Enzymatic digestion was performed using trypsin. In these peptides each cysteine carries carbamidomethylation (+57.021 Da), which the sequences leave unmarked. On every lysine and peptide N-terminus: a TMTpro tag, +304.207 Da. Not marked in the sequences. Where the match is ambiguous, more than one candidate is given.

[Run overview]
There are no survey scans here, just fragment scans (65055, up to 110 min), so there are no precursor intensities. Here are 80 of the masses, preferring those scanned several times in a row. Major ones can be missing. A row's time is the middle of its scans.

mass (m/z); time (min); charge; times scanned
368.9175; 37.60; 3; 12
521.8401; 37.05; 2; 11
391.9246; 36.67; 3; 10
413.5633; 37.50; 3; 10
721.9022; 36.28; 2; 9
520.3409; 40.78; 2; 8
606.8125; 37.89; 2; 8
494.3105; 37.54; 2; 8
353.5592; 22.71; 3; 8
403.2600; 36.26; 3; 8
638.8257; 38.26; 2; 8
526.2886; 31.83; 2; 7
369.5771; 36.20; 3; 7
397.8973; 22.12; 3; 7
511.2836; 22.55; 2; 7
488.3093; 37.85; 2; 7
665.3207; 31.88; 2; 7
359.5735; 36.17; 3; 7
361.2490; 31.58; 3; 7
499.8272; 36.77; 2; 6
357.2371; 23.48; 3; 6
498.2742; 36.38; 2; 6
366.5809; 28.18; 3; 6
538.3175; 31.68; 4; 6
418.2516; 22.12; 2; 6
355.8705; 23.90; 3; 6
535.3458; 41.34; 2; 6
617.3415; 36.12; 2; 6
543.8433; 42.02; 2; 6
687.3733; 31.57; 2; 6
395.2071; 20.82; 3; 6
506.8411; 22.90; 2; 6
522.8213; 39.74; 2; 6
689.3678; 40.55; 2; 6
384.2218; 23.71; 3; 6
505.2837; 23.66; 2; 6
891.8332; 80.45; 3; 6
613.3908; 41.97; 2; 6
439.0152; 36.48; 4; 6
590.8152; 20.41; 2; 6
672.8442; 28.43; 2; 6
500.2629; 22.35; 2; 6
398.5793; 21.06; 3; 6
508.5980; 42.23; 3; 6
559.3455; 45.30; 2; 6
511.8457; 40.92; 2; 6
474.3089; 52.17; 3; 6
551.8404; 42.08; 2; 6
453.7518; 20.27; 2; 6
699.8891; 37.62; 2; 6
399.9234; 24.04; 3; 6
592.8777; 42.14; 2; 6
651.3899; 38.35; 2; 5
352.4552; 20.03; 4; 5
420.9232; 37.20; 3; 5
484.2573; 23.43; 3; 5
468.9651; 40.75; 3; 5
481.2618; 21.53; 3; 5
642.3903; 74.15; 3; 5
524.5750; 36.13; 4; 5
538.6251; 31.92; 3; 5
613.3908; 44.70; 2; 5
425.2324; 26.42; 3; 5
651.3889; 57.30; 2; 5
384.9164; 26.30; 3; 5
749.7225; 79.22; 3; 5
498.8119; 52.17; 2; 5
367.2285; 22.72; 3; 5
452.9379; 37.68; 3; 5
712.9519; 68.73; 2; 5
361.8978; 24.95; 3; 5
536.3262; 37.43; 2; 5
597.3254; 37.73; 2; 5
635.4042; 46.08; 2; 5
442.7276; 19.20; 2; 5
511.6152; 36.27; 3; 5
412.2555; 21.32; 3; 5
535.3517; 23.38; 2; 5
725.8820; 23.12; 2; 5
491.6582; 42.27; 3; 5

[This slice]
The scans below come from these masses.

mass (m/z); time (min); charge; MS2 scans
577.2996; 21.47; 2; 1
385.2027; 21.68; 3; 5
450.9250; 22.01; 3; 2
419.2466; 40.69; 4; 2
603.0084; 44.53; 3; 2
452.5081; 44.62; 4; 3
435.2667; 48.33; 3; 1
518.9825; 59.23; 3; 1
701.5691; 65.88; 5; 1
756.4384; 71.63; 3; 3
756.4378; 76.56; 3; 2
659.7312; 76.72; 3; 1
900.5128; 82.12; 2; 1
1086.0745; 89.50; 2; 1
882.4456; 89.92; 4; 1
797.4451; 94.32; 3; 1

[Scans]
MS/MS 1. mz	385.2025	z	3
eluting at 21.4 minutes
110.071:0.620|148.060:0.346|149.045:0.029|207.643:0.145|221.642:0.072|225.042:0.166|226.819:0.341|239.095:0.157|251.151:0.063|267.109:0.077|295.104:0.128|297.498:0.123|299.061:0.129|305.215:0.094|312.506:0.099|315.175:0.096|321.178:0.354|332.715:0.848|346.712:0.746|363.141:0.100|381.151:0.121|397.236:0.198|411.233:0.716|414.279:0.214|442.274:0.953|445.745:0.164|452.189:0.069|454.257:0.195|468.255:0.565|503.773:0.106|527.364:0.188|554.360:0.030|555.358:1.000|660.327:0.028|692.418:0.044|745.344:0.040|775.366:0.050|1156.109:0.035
Hits:
1. HIHENAE - confident
Peak identities:
110.071 imm H
148.060 y1
221.642 b1^2+
251.151 int(IH)
267.109 int(HE)
305.215 tag ion
346.712 b3^2+
363.141 int(HEN-H2O)
381.151 int(HEN)
411.233 b4^2+
414.279 a1
442.274 b1
452.189 int(HENA)
468.255 b5^2+
503.773 b6^2+
527.364 a2
555.358 b2
692.418 b3

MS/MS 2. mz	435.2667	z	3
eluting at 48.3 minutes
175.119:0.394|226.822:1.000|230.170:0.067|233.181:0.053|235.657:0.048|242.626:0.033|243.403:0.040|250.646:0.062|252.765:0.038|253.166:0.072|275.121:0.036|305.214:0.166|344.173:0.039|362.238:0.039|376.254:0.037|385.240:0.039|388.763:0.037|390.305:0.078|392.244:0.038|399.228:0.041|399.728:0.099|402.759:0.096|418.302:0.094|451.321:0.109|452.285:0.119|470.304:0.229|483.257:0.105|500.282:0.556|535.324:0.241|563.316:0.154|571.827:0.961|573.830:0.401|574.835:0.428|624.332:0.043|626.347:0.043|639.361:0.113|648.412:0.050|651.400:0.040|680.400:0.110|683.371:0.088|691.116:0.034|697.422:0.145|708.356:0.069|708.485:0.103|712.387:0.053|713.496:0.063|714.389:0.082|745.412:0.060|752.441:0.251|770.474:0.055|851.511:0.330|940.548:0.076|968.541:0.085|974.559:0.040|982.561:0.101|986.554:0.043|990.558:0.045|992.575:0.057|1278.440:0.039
Hits:
1. MVIRPVER - fairly confident
Peak identities:
175.119 y1
250.646 y4^2+
305.214 tag ion
385.240 y6^2+
402.759 b4^2+
483.257 y4-NH3
500.282 y4
535.324 b2
639.361 y5-NH3
648.412 b3
752.441 y6-NH3
851.511 y7-NH3

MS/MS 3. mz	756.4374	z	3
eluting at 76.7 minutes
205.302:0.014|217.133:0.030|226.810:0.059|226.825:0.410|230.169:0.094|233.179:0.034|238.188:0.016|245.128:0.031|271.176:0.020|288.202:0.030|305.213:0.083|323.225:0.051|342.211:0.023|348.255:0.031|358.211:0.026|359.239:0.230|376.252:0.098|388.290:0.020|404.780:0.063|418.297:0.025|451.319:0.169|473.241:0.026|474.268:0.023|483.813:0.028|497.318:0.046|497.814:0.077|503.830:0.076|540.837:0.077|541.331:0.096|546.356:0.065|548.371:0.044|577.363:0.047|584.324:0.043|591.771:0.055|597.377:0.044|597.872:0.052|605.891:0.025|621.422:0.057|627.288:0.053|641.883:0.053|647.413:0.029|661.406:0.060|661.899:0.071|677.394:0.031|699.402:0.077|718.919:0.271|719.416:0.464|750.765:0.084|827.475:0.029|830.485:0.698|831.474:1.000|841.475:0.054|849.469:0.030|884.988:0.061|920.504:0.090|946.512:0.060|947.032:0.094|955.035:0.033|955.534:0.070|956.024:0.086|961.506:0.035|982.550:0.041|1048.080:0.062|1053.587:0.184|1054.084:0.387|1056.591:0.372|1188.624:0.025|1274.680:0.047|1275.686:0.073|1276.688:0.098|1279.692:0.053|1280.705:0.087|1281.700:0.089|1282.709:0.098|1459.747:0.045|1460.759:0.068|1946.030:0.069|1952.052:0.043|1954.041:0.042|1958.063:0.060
Hits:
1. AKGQSLQDPFLN(deam)ALR - confident
Peak identities:
271.176 y2-NH3
288.202 y2
305.213 tag ion
342.211 y3-NH3
348.255 a1
358.211 int(PFL)
359.239 y3
376.252 b1
404.780 b2^2+
473.241 int(DPFL)
474.268 y4
497.318 b4^2+
540.837 b5^2+
597.377 b6^2+
661.406 b7^2+
718.919 b8^2+
719.416 b8^2+ M+1
750.765 precursor-NH3^3+
831.474 y7
955.035 b12^2+
955.534 b12^2+ M+1
1274.680 y11
1275.686 y11 M+1
1276.688 y11 M+2
1459.747 y13
1460.759 y13 M+1

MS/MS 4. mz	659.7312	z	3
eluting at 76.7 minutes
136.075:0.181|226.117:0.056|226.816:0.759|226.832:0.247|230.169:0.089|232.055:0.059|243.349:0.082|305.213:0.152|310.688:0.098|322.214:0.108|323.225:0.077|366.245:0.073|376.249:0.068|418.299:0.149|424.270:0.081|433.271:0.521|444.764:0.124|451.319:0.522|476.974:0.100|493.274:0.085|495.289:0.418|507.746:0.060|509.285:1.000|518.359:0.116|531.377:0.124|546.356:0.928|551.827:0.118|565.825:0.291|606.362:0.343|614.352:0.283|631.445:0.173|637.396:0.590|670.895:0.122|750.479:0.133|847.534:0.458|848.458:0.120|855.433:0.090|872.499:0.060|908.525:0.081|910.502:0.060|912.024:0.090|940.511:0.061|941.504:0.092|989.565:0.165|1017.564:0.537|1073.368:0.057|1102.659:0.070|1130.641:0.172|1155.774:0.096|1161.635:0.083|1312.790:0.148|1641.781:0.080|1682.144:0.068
Hits:
1. RNIAEEIPIWK - confident
Peak identities:
305.213 tag ion
310.688 y2-NH3^2+
424.270 y4^2+
444.764 b5^2+
451.319 y1
509.285 b6^2+
565.825 b7^2+
614.352 b8^2+
637.396 y2
670.895 b9^2+
750.479 y3
847.534 y4
989.565 a6
1017.564 b6
1130.641 b7

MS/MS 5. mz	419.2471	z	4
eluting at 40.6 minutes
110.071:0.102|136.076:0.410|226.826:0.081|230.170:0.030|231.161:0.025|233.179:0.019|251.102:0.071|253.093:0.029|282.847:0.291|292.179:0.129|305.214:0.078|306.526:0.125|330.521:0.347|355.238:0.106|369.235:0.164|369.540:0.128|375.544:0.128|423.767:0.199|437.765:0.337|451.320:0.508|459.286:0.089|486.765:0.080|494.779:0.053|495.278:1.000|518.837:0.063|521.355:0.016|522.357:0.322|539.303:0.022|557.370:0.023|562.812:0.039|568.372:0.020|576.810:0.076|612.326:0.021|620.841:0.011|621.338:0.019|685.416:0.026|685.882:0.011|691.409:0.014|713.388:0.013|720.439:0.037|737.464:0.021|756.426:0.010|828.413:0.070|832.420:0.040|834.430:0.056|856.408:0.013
Hits:
1. RLYHDYAK - confident
Peak identities:
110.071 imm H
136.076 imm Y
231.161 b1^2+
253.093 int(HD)
292.179 b4^3+
305.214 tag ion
330.521 b5^3+
369.235 b3^2+
437.765 b4^2+
451.320 y1
486.765 b5-NH3^2+
495.278 b5^2+
522.357 y2
557.370 b2-NH3
576.810 b6^2+
612.326 b7^2+
685.416 y3
720.439 b3-NH3
737.464 b3

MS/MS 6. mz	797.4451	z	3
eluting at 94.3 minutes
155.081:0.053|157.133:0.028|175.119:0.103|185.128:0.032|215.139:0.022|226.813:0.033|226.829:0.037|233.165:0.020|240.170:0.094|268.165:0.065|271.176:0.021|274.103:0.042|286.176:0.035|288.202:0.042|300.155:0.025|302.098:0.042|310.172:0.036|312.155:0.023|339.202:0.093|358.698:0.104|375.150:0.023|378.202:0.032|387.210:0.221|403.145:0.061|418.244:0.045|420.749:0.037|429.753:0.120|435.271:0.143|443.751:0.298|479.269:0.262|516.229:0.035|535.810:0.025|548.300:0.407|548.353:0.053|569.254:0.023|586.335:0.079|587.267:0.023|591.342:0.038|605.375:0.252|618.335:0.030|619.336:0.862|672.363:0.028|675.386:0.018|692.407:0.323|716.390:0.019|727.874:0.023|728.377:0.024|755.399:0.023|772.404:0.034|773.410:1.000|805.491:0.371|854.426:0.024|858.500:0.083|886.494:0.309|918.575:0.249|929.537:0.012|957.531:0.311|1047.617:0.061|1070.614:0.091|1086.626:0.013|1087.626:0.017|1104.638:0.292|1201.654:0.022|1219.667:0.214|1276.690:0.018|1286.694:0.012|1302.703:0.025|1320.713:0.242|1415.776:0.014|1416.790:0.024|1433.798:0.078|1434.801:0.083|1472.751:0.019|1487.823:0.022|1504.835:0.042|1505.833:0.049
Hits:
1. GADAPGIALTDGEILSGIFLR - confident
Peak identities:
155.081 int(PG)
157.133 int(IA-CO)
175.119 y1
185.128 int(IA)
215.139 int(LT)
268.165 int(PGI)
271.176 y2-NH3
274.103 int(TDG)
286.176 int(ALT)
288.202 y2
300.155 int(GEI)
302.098 int(DGE)
339.202 int(APGI)
403.145 int(TDGE)
418.244 y3-NH3
435.271 y3
548.300 b3
548.353 y4
591.342 a4
605.375 y5
619.336 b4
675.386 y6-NH3
692.407 y6
716.390 b5
755.399 b6-H2O
773.410 b6
805.491 y7
858.500 a7
886.494 b7
918.575 y8
929.537 a8
957.531 b8
1047.617 y9
1070.614 b9
1086.626 y10-H2O
1087.626 y10-H2O M+1
1104.638 y10
1201.654 y11-H2O
1219.667 y11
1286.694 b11
1302.703 y12-H2O
1320.713 y12
1415.776 y13-H2O
1433.798 y13
1434.801 y13 M+1
1472.751 b13
1504.835 y14
1505.833 y14 M+1

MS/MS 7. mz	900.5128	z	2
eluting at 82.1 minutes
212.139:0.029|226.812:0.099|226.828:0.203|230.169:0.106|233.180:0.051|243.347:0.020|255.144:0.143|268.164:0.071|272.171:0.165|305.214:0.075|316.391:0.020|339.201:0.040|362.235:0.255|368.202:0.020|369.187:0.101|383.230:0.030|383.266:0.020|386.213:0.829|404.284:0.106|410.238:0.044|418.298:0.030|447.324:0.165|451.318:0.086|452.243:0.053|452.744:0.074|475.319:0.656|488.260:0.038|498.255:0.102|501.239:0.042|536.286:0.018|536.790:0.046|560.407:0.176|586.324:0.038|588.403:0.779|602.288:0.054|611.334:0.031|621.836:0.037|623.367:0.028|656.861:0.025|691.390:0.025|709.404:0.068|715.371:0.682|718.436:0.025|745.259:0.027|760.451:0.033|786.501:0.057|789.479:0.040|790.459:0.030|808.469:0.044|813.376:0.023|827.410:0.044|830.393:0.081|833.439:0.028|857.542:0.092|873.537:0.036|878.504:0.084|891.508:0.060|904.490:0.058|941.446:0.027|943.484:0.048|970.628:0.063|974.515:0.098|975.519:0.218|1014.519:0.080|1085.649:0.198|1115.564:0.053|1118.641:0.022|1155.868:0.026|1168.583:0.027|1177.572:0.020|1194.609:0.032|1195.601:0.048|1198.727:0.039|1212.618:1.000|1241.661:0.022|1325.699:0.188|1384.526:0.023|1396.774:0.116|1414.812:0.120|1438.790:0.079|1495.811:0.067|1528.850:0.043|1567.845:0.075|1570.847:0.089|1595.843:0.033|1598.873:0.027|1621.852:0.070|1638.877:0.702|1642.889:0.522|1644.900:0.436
Hits:
1. GLLPTALDITDNPR - confident
Peak identities:
255.144 y2-NH3
272.171 y2
305.214 tag ion
362.235 b1
368.202 y3-H2O
369.187 y3-NH3
383.230 int(LPTA)
386.213 y3
447.324 a2
475.319 b2
498.255 int(PTALD)
501.239 y4
560.407 a3
588.403 b3
602.288 y5
611.334 int(PTALDI)
715.371 y6
786.501 b5
813.376 y7-NH3
830.393 y7
857.542 b6
891.508 precursor-H2O^2+
943.484 y8
970.628 b7
1014.519 y9
1085.649 b8
1115.564 y10
1194.609 y11-H2O
1195.601 y11-NH3
1198.727 b9
1212.618 y11
1325.699 y12
1414.812 b11
1438.790 y13
1528.850 b12

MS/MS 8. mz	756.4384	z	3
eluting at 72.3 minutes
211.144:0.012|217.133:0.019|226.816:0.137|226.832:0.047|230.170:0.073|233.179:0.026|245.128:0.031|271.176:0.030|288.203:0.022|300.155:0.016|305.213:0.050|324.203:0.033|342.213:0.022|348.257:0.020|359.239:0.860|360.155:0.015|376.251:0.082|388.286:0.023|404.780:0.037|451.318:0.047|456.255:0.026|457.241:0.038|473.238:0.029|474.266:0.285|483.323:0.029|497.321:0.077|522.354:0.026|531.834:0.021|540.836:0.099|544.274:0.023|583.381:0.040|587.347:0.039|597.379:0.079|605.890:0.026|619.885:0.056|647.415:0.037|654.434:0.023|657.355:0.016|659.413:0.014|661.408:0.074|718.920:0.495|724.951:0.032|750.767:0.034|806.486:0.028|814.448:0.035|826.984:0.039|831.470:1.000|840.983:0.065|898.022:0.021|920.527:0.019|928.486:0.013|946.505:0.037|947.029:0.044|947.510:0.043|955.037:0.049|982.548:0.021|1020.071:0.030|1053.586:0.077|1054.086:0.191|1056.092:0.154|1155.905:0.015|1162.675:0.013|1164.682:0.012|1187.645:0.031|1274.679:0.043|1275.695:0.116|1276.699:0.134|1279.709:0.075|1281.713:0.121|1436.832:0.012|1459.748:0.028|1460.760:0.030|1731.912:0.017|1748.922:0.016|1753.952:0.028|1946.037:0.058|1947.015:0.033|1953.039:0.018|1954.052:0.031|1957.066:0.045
Same precursor as scan 3, but 4 min earlier. Shared peaks include that scan's b8^2+, b12^2+, y2, y3, y4, y7, y11 and y13.
Hits:
1. AKGQSLQDPFLN(deam)ALR - confident
Peak identities:
217.133 int(PF-CO)
245.128 int(PF)
271.176 y2-NH3
288.203 y2
300.155 int(LN(deam)A)
305.213 tag ion
342.213 y3-NH3
348.257 a1
359.239 y3
360.155 int(DPF)
376.251 b1
404.780 b2^2+
456.255 y4-H2O
457.241 y4-NH3
473.238 int(DPFL)
474.266 y4
497.321 b4^2+
531.834 b5-H2O^2+
540.836 b5^2+
544.274 int(PFLN(deam)A)
587.347 y5
597.379 b6^2+
657.355 int(PFLN(deam)AL)
661.408 b7^2+
718.920 b8^2+
750.767 precursor-NH3^3+
814.448 y7-NH3
831.470 y7
840.983 b10^2+
928.486 y8-H2O
946.505 y8
947.510 y8 M+1
955.037 b12^2+
1187.645 y10
1274.679 y11
1436.832 b8
1459.748 y13
1460.760 y13 M+1

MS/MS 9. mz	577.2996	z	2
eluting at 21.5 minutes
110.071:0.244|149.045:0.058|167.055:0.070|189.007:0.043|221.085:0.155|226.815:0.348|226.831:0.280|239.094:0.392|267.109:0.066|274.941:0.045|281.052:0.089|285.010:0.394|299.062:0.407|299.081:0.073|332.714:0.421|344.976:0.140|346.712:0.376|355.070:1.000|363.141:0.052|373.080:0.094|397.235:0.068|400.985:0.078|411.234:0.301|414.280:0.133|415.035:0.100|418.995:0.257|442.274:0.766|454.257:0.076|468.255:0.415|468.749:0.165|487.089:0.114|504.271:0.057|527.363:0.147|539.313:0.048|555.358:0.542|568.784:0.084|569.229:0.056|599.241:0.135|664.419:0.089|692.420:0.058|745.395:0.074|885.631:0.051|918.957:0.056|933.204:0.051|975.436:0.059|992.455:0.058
Same neutral mass as scan 1, in a different charge state and at about the same time. Recurring here: scan 1's b1, b2, b3, b4^2+ and b5^2+.
Hits:
1. HIHENAE - fairly confident
Peak identities:
110.071 imm H
411.234 b4^2+
414.280 a1
442.274 b1
468.255 b5^2+
527.363 a2
555.358 b2
568.784 precursor-NH3^2+
599.241 y5
664.419 a3
692.420 b3

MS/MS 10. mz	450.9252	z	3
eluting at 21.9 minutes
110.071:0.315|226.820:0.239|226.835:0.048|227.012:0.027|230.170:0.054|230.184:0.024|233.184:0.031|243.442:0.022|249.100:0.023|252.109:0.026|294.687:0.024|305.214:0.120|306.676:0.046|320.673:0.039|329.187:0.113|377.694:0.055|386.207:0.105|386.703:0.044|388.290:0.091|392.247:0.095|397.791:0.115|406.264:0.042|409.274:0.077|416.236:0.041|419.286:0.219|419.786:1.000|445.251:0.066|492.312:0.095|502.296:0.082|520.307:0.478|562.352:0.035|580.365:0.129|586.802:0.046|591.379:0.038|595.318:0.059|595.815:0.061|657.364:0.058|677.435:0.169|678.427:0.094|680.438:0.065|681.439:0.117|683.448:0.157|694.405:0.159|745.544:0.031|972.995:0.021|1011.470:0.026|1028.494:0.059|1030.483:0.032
Hits: no peptide assigned

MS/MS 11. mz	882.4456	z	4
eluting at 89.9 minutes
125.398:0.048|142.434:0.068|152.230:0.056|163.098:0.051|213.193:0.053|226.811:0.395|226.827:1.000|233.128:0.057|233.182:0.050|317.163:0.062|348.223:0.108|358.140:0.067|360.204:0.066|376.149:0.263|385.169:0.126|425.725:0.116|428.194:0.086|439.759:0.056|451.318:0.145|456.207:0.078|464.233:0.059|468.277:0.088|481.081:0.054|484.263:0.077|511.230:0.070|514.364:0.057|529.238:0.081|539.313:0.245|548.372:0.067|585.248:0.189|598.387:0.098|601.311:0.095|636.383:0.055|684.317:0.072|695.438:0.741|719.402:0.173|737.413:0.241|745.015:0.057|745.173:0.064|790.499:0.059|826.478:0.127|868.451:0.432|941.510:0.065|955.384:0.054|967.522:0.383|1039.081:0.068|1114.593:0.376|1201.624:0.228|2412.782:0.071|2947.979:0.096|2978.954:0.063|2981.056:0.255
Hits:
1. YAPTMVFPTADAEVPAMQTPYDMPFK - fairly confident
Peak identities:
348.223 y3^2+
376.149 int(PYD)
385.169 int(PTAD)
428.194 int(PAMQ)
451.318 y1
456.207 int(PTADA)
468.277 b1
539.313 b2
585.248 int(PTADAE)
598.387 y2
601.311 y7^2+
695.438 y3
719.402 b4-H2O
737.413 b4
826.478 y4
868.451 b5
941.510 y5
967.522 b6
1114.593 b7
1201.624 y7

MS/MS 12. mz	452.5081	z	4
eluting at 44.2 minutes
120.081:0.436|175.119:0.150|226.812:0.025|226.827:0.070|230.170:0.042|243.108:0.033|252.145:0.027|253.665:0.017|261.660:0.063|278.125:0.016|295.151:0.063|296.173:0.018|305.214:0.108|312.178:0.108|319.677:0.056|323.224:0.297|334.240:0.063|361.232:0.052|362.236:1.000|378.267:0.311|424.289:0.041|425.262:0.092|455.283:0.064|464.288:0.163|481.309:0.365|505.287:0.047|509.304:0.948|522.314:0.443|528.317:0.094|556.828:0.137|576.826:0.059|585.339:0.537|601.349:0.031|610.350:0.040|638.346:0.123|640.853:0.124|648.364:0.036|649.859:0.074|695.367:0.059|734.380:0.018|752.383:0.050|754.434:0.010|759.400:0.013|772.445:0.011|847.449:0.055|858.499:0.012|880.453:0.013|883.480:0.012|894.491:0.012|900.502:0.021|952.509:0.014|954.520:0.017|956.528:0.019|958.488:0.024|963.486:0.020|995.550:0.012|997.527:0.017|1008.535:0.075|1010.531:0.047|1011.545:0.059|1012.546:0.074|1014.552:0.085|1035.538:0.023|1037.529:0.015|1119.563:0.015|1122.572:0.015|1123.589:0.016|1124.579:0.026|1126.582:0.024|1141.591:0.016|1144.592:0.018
Hits:
1. GFEAGKYRDR - fairly confident
Peak identities:
120.081 imm F
175.119 y1
305.214 tag ion
334.240 a1
362.236 b1
481.309 a2
509.304 b2
576.826 y7-NH3^2+
585.339 y7^2+
610.350 a3
638.346 b3
640.853 y8-H2O^2+
649.859 y8^2+

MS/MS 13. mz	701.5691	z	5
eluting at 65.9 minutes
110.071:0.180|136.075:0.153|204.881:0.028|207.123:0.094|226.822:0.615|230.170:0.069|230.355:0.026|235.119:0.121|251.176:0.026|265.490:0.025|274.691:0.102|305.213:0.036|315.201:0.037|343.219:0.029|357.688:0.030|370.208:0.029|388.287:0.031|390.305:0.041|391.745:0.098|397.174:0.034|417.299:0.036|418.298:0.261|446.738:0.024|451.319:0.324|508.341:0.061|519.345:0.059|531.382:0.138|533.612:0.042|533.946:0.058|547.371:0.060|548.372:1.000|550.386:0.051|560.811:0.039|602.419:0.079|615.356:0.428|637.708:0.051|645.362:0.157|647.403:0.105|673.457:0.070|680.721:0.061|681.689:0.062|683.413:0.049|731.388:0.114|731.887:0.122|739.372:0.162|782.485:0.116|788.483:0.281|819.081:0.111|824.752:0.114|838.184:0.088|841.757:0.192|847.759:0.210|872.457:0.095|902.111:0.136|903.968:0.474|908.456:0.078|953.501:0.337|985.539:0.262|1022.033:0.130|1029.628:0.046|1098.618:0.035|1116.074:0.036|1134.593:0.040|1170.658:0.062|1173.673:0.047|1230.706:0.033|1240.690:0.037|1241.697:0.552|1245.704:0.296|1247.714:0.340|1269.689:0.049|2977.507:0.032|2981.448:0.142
Hits:
1. LTQEQLDNFRQEVHGN(deam)GLSSYPHPK - fairly confident
Peak identities:
110.071 imm H
136.075 imm Y
274.691 y2^2+
305.213 tag ion
343.219 y3^2+
390.305 a1
391.745 y4^2+
418.298 b1
451.319 y1
519.345 b2
533.612 y12^3+
533.946 y12^3+ M+1
548.372 y2
645.362 y9^2+
647.403 b3
681.689 b14^3+
731.388 y11^2+
731.887 y11^2+ M+1
782.485 y4
824.752 b19^3+
903.968 b12^2+
953.501 b13^2+
1022.033 b14^2+

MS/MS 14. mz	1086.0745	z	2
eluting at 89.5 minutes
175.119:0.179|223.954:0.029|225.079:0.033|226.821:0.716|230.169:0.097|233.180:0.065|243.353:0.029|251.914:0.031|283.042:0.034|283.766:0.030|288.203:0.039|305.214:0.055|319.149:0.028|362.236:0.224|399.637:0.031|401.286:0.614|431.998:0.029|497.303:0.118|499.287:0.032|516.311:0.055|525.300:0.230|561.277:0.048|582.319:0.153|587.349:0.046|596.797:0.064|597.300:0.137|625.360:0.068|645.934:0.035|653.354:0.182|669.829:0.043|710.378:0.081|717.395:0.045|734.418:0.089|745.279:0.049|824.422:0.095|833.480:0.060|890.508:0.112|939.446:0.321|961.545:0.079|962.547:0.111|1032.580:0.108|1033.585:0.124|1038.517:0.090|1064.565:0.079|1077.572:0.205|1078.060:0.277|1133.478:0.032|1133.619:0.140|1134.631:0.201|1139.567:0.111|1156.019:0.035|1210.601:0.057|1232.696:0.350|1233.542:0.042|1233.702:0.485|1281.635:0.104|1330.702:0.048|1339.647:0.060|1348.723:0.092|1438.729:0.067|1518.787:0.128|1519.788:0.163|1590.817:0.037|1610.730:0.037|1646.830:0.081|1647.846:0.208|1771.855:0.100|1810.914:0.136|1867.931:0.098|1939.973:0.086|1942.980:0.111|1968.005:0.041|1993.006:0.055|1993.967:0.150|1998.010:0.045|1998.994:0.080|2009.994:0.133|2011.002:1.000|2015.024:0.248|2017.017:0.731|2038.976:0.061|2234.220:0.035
Hits:
1. GYGAGNDVTAAGVFADLLR - confident
Peak identities:
175.119 y1
288.203 y2
305.214 tag ion
362.236 b1
401.286 y3
497.303 a2
499.287 y4-NH3
516.311 y4
525.300 b2
582.319 b3
587.349 y5
625.360 a4
653.354 b4
710.378 b5
717.395 y6-NH3
734.418 y6
824.422 b6
833.480 y7
890.508 y8
939.446 b7
961.545 y9
1032.580 y10
1033.585 y10 M+1
1038.517 b8
1133.619 y11
1139.567 b9
1210.601 b10
1232.696 y12
1233.702 y12 M+1
1281.635 b11
1330.702 y13-NH3
1518.787 y15
1519.788 y15 M+1

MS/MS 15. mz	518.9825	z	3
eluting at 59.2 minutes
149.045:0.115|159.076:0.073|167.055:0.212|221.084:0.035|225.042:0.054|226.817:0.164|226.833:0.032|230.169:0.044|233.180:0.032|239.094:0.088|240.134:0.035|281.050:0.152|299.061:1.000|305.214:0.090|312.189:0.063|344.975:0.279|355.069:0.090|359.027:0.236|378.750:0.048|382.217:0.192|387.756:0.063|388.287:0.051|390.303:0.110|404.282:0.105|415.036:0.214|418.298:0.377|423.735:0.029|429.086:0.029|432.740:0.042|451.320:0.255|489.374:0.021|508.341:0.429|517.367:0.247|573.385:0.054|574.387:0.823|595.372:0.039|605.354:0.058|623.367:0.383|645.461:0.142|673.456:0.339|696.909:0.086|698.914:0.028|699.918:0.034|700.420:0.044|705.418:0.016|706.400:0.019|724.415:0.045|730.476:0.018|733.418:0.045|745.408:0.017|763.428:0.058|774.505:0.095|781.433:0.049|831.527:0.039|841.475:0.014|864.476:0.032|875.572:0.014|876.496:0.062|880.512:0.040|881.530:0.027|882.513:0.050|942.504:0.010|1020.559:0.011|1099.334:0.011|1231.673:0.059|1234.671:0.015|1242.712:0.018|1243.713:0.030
Hits:
1. LVGVTGTN(deam)GK - confident
Peak identities:
159.076 int(TG)
305.214 tag ion
312.189 y3^2+
382.217 y5-H2O^2+
390.303 a1
418.298 b1
432.740 y6-H2O^2+
451.320 y1
489.374 a2
508.341 y2
517.367 b2
574.387 b3
605.354 y3-H2O
623.367 y3
645.461 a4
673.456 b4
706.400 y4-H2O
724.415 y4
763.428 y5-H2O
774.505 b5
781.433 y5
831.527 b6
864.476 y6-H2O
1020.559 y8-H2O

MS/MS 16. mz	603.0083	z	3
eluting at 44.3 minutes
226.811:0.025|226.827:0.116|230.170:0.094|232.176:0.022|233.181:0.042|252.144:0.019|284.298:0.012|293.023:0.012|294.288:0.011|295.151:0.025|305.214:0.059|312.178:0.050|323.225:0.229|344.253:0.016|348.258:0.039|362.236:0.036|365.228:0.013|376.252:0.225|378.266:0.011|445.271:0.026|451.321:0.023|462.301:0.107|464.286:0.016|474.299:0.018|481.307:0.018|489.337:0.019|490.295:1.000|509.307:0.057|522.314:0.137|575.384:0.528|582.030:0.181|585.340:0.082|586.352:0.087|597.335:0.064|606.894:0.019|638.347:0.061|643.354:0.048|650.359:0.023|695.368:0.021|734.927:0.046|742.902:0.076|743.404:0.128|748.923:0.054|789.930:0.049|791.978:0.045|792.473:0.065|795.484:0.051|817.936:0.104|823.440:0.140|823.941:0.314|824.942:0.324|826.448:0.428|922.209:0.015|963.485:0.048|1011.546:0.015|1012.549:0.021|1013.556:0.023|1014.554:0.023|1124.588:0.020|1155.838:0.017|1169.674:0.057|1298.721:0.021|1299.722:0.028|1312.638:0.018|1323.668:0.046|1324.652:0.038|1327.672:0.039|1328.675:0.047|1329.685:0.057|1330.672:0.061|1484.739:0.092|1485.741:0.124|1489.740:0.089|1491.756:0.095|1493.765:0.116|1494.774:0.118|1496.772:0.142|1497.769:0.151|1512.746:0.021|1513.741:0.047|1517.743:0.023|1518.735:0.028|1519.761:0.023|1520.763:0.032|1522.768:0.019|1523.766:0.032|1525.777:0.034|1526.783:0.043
The same neutral mass as scan 12, at another charge and at about the same time. Shared peaks include that scan's b1, b2, b3 and y7^2+.
Hits:
1. GFEAGKYRDR - fairly confident
Peak identities:
305.214 tag ion
362.236 b1
481.307 a2
509.307 b2
585.340 y7^2+
597.335 precursor-NH3^3+
638.347 b3
1169.674 y7
1298.721 y8
1299.722 y8 M+1

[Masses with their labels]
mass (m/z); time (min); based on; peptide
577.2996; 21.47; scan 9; HIHENAE
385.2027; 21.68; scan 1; HIHENAE
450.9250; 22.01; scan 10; unassigned
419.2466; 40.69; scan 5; RLYHDYAK
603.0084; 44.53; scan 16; GFEAGKYRDR
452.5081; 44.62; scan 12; GFEAGKYRDR
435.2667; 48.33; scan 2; MVIRPVER
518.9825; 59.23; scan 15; LVGVTGTN(deam)GK
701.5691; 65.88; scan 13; LTQEQLDNFRQEVHGN(deam)GLSSYPHPK
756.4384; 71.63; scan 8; AKGQSLQDPFLN(deam)ALR
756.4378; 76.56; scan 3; AKGQSLQDPFLN(deam)ALR
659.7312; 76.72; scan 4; RNIAEEIPIWK
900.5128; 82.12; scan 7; GLLPTALDITDNPR
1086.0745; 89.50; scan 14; GYGAGNDVTAAGVFADLLR
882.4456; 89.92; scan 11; YAPTMVFPTADAEVPAMQTPYDMPFK
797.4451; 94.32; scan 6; GADAPGIALTDGEILSGIFLR